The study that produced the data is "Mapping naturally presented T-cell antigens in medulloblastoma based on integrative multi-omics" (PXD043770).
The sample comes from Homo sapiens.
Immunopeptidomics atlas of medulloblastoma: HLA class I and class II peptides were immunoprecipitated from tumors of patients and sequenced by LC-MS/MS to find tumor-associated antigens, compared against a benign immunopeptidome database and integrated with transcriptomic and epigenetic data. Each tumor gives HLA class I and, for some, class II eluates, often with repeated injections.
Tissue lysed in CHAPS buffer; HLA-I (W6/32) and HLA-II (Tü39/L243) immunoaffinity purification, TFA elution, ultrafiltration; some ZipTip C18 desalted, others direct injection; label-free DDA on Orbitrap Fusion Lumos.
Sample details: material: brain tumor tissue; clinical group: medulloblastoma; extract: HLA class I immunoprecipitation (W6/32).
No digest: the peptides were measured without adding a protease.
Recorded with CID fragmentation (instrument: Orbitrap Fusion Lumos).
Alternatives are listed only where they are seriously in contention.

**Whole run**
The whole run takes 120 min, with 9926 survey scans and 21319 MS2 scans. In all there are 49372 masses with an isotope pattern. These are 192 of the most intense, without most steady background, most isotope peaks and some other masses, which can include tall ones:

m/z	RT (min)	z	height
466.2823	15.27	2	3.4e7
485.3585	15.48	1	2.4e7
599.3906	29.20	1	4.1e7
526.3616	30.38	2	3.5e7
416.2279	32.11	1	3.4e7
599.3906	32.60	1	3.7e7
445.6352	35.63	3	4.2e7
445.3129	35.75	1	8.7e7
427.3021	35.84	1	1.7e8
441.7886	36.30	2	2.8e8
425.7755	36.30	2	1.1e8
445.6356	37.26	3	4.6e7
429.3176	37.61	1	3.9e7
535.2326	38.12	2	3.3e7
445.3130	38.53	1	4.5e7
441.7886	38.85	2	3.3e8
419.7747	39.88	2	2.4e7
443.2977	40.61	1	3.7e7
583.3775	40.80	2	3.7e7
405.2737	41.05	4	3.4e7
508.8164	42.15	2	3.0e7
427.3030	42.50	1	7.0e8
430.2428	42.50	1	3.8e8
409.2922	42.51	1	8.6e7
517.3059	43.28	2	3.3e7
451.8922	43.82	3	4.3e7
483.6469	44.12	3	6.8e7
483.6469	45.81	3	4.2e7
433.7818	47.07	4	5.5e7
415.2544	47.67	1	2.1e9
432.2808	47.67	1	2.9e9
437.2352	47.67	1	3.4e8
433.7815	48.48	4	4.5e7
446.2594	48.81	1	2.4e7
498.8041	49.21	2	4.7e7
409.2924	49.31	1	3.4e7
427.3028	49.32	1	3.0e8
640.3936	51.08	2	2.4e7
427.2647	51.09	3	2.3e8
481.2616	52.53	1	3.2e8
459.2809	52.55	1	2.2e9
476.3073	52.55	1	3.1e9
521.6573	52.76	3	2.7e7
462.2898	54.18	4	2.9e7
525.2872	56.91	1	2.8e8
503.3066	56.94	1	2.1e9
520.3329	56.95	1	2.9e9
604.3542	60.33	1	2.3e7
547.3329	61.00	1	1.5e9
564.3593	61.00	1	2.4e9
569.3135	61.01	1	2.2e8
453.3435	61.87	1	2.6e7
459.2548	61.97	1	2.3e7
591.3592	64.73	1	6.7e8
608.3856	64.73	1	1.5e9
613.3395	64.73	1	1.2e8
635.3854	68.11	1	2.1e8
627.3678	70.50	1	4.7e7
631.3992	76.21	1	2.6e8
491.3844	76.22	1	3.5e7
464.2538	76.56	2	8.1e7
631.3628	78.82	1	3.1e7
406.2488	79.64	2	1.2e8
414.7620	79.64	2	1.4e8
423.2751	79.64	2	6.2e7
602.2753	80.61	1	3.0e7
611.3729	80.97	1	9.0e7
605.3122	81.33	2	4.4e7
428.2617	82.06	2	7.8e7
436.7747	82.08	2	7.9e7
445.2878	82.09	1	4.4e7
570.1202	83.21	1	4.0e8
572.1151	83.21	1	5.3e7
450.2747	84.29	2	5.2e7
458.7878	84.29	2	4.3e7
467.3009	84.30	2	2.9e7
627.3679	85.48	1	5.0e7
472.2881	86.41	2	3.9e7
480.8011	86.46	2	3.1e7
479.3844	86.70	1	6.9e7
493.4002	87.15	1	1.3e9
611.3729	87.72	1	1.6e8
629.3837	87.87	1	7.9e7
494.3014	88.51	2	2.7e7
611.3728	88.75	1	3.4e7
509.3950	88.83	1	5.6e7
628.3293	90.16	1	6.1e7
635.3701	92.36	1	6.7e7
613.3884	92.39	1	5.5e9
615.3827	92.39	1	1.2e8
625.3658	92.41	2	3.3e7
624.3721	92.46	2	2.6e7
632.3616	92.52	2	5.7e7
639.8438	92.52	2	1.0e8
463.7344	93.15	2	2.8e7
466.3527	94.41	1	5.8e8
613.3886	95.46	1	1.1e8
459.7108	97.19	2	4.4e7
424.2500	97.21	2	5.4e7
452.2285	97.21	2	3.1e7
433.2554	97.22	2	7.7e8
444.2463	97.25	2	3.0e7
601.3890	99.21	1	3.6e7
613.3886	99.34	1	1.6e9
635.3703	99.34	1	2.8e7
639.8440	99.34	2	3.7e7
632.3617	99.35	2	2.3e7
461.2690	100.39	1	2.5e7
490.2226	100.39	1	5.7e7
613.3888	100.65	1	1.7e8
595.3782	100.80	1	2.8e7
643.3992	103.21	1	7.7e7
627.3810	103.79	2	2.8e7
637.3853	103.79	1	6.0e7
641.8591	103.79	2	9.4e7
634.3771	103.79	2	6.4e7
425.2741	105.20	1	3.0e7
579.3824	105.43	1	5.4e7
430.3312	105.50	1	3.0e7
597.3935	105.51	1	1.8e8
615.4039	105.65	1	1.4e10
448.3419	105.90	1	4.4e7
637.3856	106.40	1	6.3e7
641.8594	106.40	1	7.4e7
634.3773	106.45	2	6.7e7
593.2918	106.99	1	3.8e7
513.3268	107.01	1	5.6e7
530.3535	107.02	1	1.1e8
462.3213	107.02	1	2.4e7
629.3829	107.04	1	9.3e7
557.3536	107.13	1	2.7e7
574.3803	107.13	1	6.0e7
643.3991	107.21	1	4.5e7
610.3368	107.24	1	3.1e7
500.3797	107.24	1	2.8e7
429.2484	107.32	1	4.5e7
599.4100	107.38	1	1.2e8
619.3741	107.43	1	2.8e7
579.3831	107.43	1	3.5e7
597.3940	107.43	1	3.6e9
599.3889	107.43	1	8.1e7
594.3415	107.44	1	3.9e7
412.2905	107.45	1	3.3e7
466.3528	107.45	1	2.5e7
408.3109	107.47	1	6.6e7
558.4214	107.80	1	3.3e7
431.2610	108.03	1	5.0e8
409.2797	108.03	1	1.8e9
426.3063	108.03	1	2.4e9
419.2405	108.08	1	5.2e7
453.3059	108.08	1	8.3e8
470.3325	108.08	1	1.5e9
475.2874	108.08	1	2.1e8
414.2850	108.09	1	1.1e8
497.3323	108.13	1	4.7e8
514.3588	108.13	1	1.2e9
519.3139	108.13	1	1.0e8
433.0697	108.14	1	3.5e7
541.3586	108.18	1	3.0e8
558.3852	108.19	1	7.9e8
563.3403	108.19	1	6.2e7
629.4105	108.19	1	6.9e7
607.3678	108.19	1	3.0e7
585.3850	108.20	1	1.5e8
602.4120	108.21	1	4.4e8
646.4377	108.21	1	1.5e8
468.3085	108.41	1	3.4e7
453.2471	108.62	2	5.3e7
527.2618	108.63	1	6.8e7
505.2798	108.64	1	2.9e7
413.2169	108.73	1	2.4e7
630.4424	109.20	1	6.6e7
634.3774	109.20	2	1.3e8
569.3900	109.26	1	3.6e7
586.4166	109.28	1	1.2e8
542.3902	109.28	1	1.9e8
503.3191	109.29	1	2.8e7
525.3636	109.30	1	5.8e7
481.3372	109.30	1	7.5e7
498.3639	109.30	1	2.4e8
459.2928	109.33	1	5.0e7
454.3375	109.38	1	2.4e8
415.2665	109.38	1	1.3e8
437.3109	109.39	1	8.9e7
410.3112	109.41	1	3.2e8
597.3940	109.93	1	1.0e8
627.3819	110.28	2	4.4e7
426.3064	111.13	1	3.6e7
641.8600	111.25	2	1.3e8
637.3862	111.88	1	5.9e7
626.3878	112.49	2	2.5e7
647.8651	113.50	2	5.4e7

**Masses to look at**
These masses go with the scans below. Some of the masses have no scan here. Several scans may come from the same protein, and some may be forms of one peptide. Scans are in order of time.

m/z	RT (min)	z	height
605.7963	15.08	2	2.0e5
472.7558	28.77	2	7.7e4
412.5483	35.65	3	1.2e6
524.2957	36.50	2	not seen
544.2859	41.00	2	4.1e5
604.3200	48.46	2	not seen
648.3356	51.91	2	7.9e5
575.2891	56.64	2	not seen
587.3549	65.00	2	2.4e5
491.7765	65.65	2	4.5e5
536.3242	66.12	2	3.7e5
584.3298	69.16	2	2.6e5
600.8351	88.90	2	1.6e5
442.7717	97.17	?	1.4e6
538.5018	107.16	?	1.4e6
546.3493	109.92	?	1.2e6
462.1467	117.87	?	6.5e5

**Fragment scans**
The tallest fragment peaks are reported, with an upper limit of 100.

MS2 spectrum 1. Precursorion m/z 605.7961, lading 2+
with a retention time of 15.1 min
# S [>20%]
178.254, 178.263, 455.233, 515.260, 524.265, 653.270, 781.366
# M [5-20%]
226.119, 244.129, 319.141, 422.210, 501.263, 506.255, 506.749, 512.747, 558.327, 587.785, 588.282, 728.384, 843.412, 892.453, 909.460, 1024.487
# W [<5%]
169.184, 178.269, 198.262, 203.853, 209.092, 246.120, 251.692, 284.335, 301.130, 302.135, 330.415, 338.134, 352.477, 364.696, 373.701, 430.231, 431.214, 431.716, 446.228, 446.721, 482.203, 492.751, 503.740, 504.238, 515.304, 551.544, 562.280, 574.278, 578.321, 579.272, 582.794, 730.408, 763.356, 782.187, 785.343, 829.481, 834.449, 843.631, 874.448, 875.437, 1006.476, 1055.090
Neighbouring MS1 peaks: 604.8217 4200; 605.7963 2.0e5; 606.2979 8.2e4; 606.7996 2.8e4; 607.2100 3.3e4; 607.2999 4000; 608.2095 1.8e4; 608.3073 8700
Marked peaks:
319.141: y_2 +HY
482.203: y_3 +Y
653.270: y_5 +GN
781.366: y_6 +K
909.460: y_7 +K
455.233: y_7^2
1024.487: y_8 +D
512.747: y_8^2
562.280: y_9^2 +V
302.135: b_3 +SVD
430.231: b_4 +K
558.327: b_5 +K
892.453: b_8 +GNY
515.260: b_9^2 +H
301.130: y_2-H2O
1006.476: y_8-H2O
503.740: y_8-H2O^2
504.238: y_8-NH3^2
874.448: b_8-H2O
506.255: b_9-H2O^2
506.749: b_9-NH3^2
244.129: internal-DK
Ranking:
- SVDKKGNYHY | 99%
From: Chromodomain-helicase-DNA-binding protein 3 (CHD3, Q12873)

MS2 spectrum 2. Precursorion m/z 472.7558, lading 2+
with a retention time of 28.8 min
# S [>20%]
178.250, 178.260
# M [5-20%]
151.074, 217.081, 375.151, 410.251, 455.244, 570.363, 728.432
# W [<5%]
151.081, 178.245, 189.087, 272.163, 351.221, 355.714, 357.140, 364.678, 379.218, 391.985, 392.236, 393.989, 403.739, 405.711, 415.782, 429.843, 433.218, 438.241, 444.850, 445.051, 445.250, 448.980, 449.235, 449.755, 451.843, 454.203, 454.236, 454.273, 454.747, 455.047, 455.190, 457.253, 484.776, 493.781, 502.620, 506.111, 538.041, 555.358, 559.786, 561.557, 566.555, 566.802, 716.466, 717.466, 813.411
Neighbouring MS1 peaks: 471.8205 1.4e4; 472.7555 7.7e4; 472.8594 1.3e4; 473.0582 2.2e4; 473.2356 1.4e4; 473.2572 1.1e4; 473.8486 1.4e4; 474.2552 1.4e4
Marked peaks:
570.363: y_5
728.432: y_7 +GT
217.081: b_2 +SE
375.151: b_4 +GT
813.411: b_8
355.714: y_7-H2O^2
357.140: b_4-H2O
189.087: a_2
Ranking:
- SEGTPVNKL | 90%
From: FERM domain-containing protein 8 (FRMD8, Q9BZ67)

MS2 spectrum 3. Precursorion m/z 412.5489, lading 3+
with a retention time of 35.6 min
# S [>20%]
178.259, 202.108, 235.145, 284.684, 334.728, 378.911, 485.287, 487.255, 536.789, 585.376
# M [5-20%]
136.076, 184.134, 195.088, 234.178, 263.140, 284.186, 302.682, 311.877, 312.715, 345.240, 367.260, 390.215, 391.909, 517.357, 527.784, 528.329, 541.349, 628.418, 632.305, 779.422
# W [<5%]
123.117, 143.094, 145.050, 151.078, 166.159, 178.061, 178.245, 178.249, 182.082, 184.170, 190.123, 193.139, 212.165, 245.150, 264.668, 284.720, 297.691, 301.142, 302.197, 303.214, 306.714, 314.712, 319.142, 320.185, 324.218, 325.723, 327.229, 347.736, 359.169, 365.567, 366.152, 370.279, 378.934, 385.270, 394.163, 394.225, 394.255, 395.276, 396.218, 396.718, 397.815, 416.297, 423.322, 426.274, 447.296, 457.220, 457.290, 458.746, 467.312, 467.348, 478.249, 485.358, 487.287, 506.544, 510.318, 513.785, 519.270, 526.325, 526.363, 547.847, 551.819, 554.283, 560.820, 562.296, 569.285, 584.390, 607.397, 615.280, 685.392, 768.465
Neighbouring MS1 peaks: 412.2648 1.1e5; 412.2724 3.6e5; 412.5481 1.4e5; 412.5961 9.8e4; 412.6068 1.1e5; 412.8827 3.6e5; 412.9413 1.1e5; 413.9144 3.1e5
Marked peaks:
182.082: y_1 +Y
319.142: y_2 +H
569.285: y_4 +HL
779.422: y_6 +PL
390.215: y_6^2
458.746: y_7^2 +H
487.255: y_8^2 +G
536.789: y_9^2 +V
263.140: b_2 +YV
457.220: b_4 +GH
527.784: b_9^2
235.145: a_2
136.076: immonium Y
Ranking:
- YVGHPLHLHY | 99%
From: Membrane-bound transcription factor site-2 protease (MBTPS2, O43462)

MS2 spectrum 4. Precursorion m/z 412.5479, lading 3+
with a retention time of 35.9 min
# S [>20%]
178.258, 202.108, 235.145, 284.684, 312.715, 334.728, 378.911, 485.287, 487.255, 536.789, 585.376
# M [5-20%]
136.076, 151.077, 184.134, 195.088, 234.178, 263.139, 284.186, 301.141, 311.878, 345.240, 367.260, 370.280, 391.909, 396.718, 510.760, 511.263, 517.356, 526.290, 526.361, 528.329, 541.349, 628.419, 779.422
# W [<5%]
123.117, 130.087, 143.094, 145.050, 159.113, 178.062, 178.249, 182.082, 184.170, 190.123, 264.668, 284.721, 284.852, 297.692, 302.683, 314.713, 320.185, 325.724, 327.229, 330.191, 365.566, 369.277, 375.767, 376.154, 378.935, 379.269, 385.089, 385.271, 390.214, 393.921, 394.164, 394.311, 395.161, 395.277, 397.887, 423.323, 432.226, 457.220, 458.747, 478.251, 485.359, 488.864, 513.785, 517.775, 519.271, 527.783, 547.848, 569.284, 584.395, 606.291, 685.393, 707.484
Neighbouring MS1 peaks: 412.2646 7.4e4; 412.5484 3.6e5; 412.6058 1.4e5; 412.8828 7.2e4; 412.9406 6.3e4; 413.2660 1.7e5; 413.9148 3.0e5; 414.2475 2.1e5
The same precursor as scan 3 and at about the same time. The peaks in common include that scan's b_9^2, y_1, y_4, y_6, y_6^2, y_7^2, y_8^2 and y_9^2.
Marked peaks:
182.082: y_1 +Y
432.226: y_3 +LH
569.284: y_4 +H
779.422: y_6 +PL
390.214: y_6^2
458.747: y_7^2 +H
487.255: y_8^2 +G
536.789: y_9^2 +V
263.139: b_2 +YV
457.220: b_4 +GH
527.783: b_9^2
235.145: a_2
136.076: immonium Y
Ranking:
- YVGHPLHLHY | 99%
From: Membrane-bound transcription factor site-2 protease (MBTPS2, O43462)

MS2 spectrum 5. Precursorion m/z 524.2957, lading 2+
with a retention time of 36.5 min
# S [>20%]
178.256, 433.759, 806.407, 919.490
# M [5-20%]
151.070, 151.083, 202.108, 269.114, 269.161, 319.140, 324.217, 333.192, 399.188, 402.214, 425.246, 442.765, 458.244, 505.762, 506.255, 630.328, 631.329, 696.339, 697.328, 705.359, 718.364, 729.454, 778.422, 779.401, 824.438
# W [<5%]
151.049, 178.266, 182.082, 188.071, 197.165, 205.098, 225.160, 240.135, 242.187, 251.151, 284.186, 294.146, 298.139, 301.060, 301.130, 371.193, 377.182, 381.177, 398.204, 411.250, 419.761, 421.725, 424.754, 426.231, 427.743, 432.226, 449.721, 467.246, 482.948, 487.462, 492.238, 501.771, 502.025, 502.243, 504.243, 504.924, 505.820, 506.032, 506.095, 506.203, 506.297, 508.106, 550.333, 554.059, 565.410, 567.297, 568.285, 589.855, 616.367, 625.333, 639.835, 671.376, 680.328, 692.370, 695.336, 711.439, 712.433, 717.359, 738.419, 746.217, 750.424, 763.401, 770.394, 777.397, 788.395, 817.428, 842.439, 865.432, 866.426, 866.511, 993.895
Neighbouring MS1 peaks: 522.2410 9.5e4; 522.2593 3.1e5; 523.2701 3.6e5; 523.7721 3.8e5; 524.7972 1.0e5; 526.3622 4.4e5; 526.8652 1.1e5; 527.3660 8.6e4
Marked peaks:
182.082: y_1 +Y
319.140: y_2 +H
432.226: y_3 +L
705.359: y_6 +SSV
806.407: y_7 +T
919.490: y_8 +I
242.187: b_2 +KI
616.367: b_6
729.454: b_7 +L
866.511: b_8 +H
433.759: b_8^2
301.130: y_2-H2O
788.395: y_7-H2O
225.160: b_2-NH3
711.439: b_7-H2O
712.433: b_7-NH3
424.754: b_8-H2O^2
425.246: b_8-NH3^2
Ranking:
- KITSSVLHY | 99%
From: Receptor-type tyrosine-protein phosphatase gamma (PTPRG, P23470)

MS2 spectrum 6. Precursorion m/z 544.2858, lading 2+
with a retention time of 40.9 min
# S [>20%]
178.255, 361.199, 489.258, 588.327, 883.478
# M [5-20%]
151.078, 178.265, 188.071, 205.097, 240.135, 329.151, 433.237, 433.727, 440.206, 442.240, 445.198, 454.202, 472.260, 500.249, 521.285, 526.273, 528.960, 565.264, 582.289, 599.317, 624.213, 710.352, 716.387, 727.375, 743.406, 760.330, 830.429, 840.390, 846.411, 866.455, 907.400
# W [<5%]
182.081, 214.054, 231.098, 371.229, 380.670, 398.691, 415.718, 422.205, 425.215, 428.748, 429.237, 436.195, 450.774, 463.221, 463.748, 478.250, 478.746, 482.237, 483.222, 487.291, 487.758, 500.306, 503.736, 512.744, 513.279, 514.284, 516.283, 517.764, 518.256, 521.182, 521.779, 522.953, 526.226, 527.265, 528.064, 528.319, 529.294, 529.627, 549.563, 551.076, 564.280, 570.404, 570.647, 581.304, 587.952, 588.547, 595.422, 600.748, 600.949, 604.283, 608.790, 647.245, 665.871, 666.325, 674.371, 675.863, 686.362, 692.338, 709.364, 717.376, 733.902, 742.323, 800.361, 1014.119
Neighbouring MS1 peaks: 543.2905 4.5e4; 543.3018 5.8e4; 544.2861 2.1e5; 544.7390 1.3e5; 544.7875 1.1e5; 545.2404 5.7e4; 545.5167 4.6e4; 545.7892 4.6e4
Marked peaks:
205.097: y_1 +W
361.199: y_2 +R
489.258: y_3 +Q
588.327: y_4 +V
716.387: y_5 +Q
830.429: y_6 +N
415.718: y_6^2
472.260: y_7^2 +L
500.249: b_5
599.317: b_6 +V
727.375: b_7 +Q
883.478: b_8 +R
442.240: b_8^2
463.748: y_7-NH3^2
240.135: b_3-H2O
482.237: b_5-H2O
483.222: b_5-NH3
581.304: b_6-H2O
582.289: b_6-NH3
709.364: b_7-H2O
710.352: b_7-NH3
866.455: b_8-NH3
433.237: b_8-H2O^2
433.727: b_8-NH3^2
Ranking:
- GSLNQVQRW | 99%
From: Myelin P2 protein (PMP2, P02689)
Looks chimeric with: TM[Oxidation]SSSHLFY, 2+, precursor 544.74. Ions: y_1 182.081, y_2 329.151, b_6 647.245, y_5 666.325, b_7 760.330, y_7 840.390, b_8 907.400

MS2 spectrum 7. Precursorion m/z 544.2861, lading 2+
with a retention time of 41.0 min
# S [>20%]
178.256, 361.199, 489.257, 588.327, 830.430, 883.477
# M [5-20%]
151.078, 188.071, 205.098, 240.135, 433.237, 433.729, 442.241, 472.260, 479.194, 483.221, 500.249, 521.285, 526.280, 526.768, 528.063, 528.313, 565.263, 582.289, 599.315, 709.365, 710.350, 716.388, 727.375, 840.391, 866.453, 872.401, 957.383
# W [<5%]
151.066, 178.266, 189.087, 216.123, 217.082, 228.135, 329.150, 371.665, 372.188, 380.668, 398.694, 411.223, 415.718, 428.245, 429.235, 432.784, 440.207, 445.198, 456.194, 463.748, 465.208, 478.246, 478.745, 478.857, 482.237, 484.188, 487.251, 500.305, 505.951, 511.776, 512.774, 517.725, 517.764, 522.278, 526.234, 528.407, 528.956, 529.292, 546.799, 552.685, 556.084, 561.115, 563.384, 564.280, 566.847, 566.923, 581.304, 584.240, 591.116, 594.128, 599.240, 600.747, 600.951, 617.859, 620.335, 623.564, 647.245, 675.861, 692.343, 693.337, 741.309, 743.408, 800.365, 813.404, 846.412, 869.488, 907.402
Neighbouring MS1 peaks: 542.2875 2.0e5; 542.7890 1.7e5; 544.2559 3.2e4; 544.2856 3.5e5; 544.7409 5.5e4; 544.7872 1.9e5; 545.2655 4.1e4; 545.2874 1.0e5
Same precursor as scan 6 and at about the same time. Recurring here: that scan's y_1, y_2, y_3, y_4, y_5, y_6, y_6^2 and y_7^2.
Marked peaks:
205.098: y_1 +W
361.199: y_2 +R
489.257: y_3 +Q
588.327: y_4 +V
716.388: y_5 +Q
830.430: y_6 +N
415.718: y_6^2
472.260: y_7^2 +L
372.188: b_4
500.249: b_5 +Q
599.315: b_6 +V
727.375: b_7 +Q
883.477: b_8 +R
442.241: b_8^2
813.404: y_6-NH3
463.748: y_7-NH3^2
240.135: b_3-H2O
482.237: b_5-H2O
483.221: b_5-NH3
581.304: b_6-H2O
582.289: b_6-NH3
709.365: b_7-H2O
710.350: b_7-NH3
866.453: b_8-NH3
433.237: b_8-H2O^2
433.729: b_8-NH3^2
228.135: internal-LN
Ranking:
- GSLNQVQRW | 99%
From: Myelin P2 protein (PMP2, P02689)

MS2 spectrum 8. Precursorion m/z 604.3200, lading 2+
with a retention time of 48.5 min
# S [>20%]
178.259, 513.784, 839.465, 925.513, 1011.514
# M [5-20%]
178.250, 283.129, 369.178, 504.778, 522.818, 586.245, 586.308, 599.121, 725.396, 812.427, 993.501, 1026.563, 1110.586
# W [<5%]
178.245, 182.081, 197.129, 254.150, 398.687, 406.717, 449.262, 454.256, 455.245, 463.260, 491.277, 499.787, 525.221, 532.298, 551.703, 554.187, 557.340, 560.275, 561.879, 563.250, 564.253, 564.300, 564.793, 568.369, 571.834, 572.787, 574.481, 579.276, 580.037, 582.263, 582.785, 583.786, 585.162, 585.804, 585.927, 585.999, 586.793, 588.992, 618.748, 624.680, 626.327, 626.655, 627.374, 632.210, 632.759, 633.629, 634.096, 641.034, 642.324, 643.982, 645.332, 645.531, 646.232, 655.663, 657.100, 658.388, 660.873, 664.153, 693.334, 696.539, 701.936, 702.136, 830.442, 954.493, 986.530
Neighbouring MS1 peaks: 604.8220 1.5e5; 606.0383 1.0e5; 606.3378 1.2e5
Marked peaks:
182.081: y_1 +Y
283.129: y_2 +T
839.465: y_7
954.493: y_8 +D
1011.514: y_9 +G
1110.586: y_10 +V
197.129: b_2 +PV
254.150: b_3 +G
369.178: b_4 +D
626.327: b_6 +TR
725.396: b_7 +V
812.427: b_8 +S
406.717: b_8^2
925.513: b_9 +L
463.260: b_9^2
1026.563: b_10 +T
513.784: b_10^2
564.300: y_5-H2O
993.501: y_9-H2O
454.256: b_9-H2O^2
504.778: b_10-H2O^2
Ranking:
- PVGDTRVSLTY | 99%
From: A disintegrin and metalloproteinase with thrombospondin motifs 2 (ADAMTS2, O95450)

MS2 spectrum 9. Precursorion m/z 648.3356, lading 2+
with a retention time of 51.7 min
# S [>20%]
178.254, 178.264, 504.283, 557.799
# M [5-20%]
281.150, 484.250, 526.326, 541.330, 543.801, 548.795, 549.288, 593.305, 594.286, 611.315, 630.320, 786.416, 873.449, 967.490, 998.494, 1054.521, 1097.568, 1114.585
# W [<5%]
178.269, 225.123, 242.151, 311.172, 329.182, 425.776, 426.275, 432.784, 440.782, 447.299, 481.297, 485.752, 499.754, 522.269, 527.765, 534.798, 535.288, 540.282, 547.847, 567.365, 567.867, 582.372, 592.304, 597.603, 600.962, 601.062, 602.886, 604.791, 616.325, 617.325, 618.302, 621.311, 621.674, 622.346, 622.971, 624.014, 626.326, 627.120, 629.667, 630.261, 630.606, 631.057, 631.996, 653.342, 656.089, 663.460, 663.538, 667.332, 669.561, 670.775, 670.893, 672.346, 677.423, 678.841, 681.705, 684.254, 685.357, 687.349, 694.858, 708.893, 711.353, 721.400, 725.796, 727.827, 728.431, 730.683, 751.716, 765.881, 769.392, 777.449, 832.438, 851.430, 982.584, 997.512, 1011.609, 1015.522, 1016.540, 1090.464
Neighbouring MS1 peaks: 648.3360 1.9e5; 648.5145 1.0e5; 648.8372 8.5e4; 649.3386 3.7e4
Marked peaks:
281.150: y_2 +VY
685.357: y_5 +KEF
967.490: y_8 +PNA
484.250: y_8^2
1054.521: y_9 +S
527.765: y_9^2
242.151: b_2 +QL
329.182: b_3 +S
540.282: b_5 +PN
611.315: b_6 +A
1015.522: b_9 +KEF
1114.585: b_10 +V
557.799: b_10^2
225.123: b_2-NH3
311.172: b_3-H2O
522.269: b_5-H2O
593.305: b_6-H2O
594.286: b_6-NH3
721.400: b_7-H2O
851.430: b_8-NH3
997.512: b_9-H2O
998.494: b_9-NH3
499.754: b_9-NH3^2
1097.568: b_10-NH3
548.795: b_10-H2O^2
549.288: b_10-NH3^2
504.283: internal-KEFV
687.349: internal-PNAKEF
Ranking:
- QLSPNAKEFVY | 99%
From: Protein Tob2 (TOB2, Q14106)

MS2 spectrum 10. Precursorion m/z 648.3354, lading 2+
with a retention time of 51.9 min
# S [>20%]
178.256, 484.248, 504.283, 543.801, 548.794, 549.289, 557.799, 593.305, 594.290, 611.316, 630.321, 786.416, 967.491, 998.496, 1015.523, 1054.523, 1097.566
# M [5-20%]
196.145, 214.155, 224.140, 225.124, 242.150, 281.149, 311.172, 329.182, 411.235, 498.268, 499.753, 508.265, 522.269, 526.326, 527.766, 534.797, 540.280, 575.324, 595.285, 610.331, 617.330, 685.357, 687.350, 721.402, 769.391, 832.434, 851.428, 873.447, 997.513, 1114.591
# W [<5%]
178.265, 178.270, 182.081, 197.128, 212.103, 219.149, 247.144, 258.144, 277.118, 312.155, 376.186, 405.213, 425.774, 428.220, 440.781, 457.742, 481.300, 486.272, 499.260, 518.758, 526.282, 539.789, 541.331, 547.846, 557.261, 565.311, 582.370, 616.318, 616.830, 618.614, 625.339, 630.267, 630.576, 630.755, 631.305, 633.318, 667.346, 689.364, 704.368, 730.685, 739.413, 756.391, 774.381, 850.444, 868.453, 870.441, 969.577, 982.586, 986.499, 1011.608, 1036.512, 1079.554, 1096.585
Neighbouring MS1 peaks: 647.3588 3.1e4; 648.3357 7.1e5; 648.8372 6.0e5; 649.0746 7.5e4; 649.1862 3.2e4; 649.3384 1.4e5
The same precursor as scan 9 and at about the same time. Recurring here: scan 9's b_10, b_10^2, y_2, y_5, y_8, y_8^2, y_9 and y_9^2.
Marked peaks:
182.081: y_1 +Y
281.149: y_2 +V
428.220: y_3 +F
557.261: y_4 +E
685.357: y_5 +K
756.391: y_6 +A
870.441: y_7 +N
967.491: y_8 +P
484.248: y_8^2
1054.523: y_9 +S
527.766: y_9^2
242.150: b_2 +QL
329.182: b_3 +S
540.280: b_5 +PN
611.316: b_6 +A
739.413: b_7 +K
868.453: b_8 +E
1015.523: b_9 +F
508.265: b_9^2
1114.591: b_10 +V
557.799: b_10^2
667.346: y_5-H2O
1036.512: y_9-H2O
518.758: y_9-H2O^2
224.140: b_2-H2O
225.124: b_2-NH3
311.172: b_3-H2O
312.155: b_3-NH3
522.269: b_5-H2O
593.305: b_6-H2O
594.290: b_6-NH3
721.402: b_7-H2O
850.444: b_8-H2O
851.428: b_8-NH3
997.513: b_9-H2O
998.496: b_9-NH3
499.260: b_9-H2O^2
499.753: b_9-NH3^2
1096.585: b_10-H2O
1097.566: b_10-NH3
548.794: b_10-H2O^2
549.289: b_10-NH3^2
214.155: a_2
212.103: internal-PN
219.149: internal-FV-CO
247.144: internal-FV
258.144: internal-KE
277.118: internal-EF
376.186: internal-EFV
405.213: internal-KEF
411.235: internal-PNAK
504.283: internal-KEFV
687.350: internal-PNAKEF
Ranking:
- QLSPNAKEFVY | 99%
From: Protein Tob2 (TOB2, Q14106)

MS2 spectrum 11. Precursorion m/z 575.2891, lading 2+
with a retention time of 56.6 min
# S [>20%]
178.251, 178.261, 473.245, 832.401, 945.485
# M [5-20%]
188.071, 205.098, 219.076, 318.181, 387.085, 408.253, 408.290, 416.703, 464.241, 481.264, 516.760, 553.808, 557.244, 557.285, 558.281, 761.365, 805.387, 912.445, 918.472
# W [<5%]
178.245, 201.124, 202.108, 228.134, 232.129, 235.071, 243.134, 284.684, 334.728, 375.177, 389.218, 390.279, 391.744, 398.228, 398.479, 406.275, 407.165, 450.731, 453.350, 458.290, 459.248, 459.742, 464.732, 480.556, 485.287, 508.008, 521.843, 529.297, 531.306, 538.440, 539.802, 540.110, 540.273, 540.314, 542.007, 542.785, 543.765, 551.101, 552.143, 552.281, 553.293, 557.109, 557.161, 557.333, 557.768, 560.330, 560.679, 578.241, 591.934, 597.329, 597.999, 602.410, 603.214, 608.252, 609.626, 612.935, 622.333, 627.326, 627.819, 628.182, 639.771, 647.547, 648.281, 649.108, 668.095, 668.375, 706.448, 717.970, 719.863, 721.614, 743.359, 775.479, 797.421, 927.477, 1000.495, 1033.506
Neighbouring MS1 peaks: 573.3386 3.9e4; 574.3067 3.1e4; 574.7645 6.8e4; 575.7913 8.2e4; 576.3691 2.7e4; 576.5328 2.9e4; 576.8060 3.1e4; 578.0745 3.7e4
Marked peaks:
205.098: y_1 +W
318.181: y_2 +L
389.218: y_3 +A
648.281: b_5
761.365: b_6 +L
832.401: b_7 +A
416.703: b_7^2
945.485: b_8 +L
473.245: b_8^2
927.477: b_8-H2O
464.241: b_8-H2O^2
464.732: b_8-NH3^2
Ranking:
- M[Oxidation]SERQLALW | 99%
From: Coronin-1C (CORO1C, Q9ULV4) (or a close relative)

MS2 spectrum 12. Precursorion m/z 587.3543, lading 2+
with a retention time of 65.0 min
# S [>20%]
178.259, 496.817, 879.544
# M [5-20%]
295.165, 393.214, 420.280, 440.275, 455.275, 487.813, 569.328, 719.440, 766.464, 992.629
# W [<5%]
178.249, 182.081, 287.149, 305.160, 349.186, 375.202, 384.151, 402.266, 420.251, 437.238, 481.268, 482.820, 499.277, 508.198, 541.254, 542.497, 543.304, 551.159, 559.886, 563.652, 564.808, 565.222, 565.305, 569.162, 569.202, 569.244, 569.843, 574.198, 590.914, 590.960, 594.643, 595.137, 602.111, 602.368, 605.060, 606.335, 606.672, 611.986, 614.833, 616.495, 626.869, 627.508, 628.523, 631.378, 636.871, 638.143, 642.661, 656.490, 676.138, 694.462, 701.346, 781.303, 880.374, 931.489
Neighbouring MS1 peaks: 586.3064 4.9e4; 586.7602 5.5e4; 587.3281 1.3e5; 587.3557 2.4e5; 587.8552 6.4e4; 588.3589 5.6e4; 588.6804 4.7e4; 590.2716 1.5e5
Marked peaks:
182.081: y_1 +Y
295.165: y_2 +L
719.440: y_6
455.275: b_4
766.464: b_7 +PTL
879.544: b_8 +L
440.275: b_8^2
992.629: b_9 +L
496.817: b_9^2
487.813: b_9-H2O^2
Ranking:
- RIGQPTLLLY | 90%
From: Adenylate kinase isoenzyme 1 (AK1, P00568)

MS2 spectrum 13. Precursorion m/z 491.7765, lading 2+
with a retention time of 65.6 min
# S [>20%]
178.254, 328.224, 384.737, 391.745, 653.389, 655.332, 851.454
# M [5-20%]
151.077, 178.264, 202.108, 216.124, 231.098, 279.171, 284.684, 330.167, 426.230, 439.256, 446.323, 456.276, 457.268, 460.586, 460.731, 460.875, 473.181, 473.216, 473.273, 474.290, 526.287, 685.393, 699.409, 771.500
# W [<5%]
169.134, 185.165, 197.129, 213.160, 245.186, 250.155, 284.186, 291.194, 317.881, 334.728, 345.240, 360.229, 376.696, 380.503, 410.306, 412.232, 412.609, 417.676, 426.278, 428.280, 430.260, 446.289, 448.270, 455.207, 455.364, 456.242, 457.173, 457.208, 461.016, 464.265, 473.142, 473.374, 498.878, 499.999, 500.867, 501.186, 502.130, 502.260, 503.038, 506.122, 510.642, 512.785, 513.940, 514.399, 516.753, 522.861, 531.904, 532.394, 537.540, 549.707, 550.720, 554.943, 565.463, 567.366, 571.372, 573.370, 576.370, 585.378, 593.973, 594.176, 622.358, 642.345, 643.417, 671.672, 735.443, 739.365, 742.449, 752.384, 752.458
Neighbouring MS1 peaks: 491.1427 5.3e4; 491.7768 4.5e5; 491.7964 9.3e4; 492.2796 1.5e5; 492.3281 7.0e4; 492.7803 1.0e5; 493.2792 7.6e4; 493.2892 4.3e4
Marked peaks:
328.224: y_3 +PVL
457.268: y_4 +E
653.389: y_6 +PV
752.458: y_7 +V
231.098: b_2 +TE
330.167: b_3 +V
526.287: b_5 +PV
655.332: b_6 +E
752.384: b_7 +P
851.454: b_8 +V
213.160: y_2-H2O
439.256: y_4-H2O
Ranking:
- TEVPVEPVL | 99%
From: Pinin (PNN, Q9H307)

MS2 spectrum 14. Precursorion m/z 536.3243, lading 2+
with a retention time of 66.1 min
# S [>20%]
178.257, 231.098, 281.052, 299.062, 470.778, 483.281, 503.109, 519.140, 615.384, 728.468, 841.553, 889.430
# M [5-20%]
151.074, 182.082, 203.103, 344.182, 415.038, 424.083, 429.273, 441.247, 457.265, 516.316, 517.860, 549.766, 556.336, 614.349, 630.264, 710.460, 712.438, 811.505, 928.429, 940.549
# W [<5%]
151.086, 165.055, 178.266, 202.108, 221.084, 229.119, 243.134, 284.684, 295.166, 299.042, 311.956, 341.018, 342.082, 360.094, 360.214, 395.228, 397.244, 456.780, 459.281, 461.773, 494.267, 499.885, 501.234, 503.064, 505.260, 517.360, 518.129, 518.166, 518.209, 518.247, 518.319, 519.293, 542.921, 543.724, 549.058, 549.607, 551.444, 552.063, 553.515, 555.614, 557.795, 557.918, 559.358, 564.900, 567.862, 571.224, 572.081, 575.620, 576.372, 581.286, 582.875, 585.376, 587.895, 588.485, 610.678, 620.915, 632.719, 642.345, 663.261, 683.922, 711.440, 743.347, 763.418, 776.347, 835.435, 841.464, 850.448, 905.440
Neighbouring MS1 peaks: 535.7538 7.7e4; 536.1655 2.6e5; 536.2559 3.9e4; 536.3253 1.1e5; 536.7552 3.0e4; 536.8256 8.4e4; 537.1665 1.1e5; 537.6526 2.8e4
Marked peaks:
360.214: y_3 +VEL
516.316: y_4 +R
615.384: y_5 +V
728.468: y_6 +I
841.553: y_7 +L
231.098: b_2 +TE
344.182: b_3 +L
457.265: b_4 +I
556.336: b_5 +V
712.438: b_6 +R
811.505: b_7 +V
940.549: b_8 +E
470.778: b_8^2
243.134: y_2-H2O
710.460: y_6-H2O
711.440: y_6-NH3
461.773: b_8-H2O^2
203.103: a_2
429.273: a_4
Ranking:
- TELIVRVEL | 99%
From: Chromodomain-helicase-DNA-binding protein 3 (CHD3, Q12873) (or a close relative)

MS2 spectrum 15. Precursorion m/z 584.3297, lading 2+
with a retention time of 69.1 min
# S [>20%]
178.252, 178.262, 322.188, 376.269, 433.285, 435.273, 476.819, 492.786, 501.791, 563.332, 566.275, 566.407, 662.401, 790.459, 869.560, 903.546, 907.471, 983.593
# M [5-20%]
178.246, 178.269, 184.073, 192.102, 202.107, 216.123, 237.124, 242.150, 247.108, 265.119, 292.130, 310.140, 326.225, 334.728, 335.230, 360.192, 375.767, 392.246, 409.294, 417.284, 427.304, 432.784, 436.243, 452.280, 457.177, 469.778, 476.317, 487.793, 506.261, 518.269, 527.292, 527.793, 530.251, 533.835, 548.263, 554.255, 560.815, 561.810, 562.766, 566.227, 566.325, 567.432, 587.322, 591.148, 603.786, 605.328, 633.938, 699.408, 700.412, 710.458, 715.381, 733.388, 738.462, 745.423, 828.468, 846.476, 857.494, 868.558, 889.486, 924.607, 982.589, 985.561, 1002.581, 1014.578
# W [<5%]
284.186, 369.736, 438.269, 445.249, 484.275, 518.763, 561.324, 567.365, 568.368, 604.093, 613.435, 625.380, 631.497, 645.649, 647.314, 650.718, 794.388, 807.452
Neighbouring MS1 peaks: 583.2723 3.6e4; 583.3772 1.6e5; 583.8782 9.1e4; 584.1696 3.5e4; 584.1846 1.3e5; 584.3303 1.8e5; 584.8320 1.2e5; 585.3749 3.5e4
Marked peaks:
322.188: y_2 +RF
435.273: y_3 +L
563.332: y_4 +Q
662.401: y_5 +V
790.459: y_6 +Q
903.546: y_7 +I
452.280: y_7^2
265.119: b_2 +YT
506.261: b_4 +IQ
605.328: b_5 +V
733.388: b_6 +Q
846.476: b_7 +L
1002.581: b_8 +R
501.791: b_8^2
247.108: b_2-H2O
360.192: b_3-H2O
587.322: b_5-H2O
715.381: b_6-H2O
828.468: b_7-H2O
492.786: b_8-H2O^2
237.124: a_2
242.150: internal-IQ
Ranking:
- YTIQVQLRF | 99%
From: E3 SUMO-protein ligase PIAS3 (PIAS3, Q9Y6X2)

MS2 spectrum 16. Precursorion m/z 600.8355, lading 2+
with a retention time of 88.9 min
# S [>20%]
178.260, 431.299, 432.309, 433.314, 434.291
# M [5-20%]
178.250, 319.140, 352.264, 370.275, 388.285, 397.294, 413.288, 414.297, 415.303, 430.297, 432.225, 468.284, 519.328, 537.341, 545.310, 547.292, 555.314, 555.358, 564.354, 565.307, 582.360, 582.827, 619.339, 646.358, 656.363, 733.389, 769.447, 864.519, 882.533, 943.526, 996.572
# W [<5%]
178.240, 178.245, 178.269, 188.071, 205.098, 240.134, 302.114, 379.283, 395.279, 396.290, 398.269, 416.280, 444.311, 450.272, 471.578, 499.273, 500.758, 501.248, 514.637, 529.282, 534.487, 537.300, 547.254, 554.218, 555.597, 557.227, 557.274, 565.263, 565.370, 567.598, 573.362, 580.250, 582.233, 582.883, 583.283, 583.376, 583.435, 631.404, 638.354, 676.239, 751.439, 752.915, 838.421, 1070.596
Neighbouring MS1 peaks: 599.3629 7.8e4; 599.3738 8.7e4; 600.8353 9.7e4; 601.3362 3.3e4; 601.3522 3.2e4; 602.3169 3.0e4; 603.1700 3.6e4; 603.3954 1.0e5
Marked peaks:
205.098: y_1 +W
319.140: y_2 +N
432.225: y_3 +I
545.310: y_4 +I
646.358: y_5 +T
733.389: y_6 +S
943.526: y_8 +PL
468.284: b_5
555.314: b_6 +S
656.363: b_7 +T
769.447: b_8 +I
882.533: b_9 +I
996.572: b_10 +N
302.114: y_2-NH3
240.134: b_3-H2O
450.272: b_5-H2O
537.300: b_6-H2O
638.354: b_7-H2O
751.439: b_8-H2O
864.519: b_9-H2O
Ranking:
- VSAPLSTIINW | 99%
From: Chromodomain-helicase-DNA-binding protein 3 (CHD3, Q12873) (or a close relative)

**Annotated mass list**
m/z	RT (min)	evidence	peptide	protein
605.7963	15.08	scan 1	SVDKKGNYHY	CHD3
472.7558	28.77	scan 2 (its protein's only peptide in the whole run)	SEGTPVNKL	FRMD8 (rests on one peptide)
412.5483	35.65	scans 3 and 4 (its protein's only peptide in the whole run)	YVGHPLHLHY	MBTPS2 (rests on one peptide)
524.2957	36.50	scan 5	KITSSVLHY	PTPRG
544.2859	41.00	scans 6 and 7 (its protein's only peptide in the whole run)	GSLNQVQRW	PMP2 (rests on one peptide)
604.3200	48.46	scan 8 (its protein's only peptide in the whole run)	PVGDTRVSLTY	ADAMTS2 (rests on one peptide)
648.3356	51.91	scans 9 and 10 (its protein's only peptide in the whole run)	QLSPNAKEFVY	TOB2 (rests on one peptide)
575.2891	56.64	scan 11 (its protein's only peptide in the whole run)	M[Oxidation]SERQLALW	CORO1C (or a close relative) (rests on one peptide)
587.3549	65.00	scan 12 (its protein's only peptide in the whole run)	RIGQPTLLLY	AK1 (rests on one peptide)
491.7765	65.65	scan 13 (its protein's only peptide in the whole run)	TEVPVEPVL	PNN (rests on one peptide)
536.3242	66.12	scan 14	TELIVRVEL	CHD3 (or a close relative)
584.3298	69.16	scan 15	YTIQVQLRF	PIAS3
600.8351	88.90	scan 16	VSAPLSTIINW	CHD3 (or a close relative)
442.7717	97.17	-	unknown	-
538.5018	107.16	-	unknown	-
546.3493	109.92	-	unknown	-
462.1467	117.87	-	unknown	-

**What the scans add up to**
- Scans 1, 14 and 16: 3 peptides of Chromodomain-helicase-DNA-binding protein 3 (CHD3, Q12873). These scans cover residues 640-649, 790-800 and 980-988 of its 2000 residues. 2 of the peptides could also come from a close relative.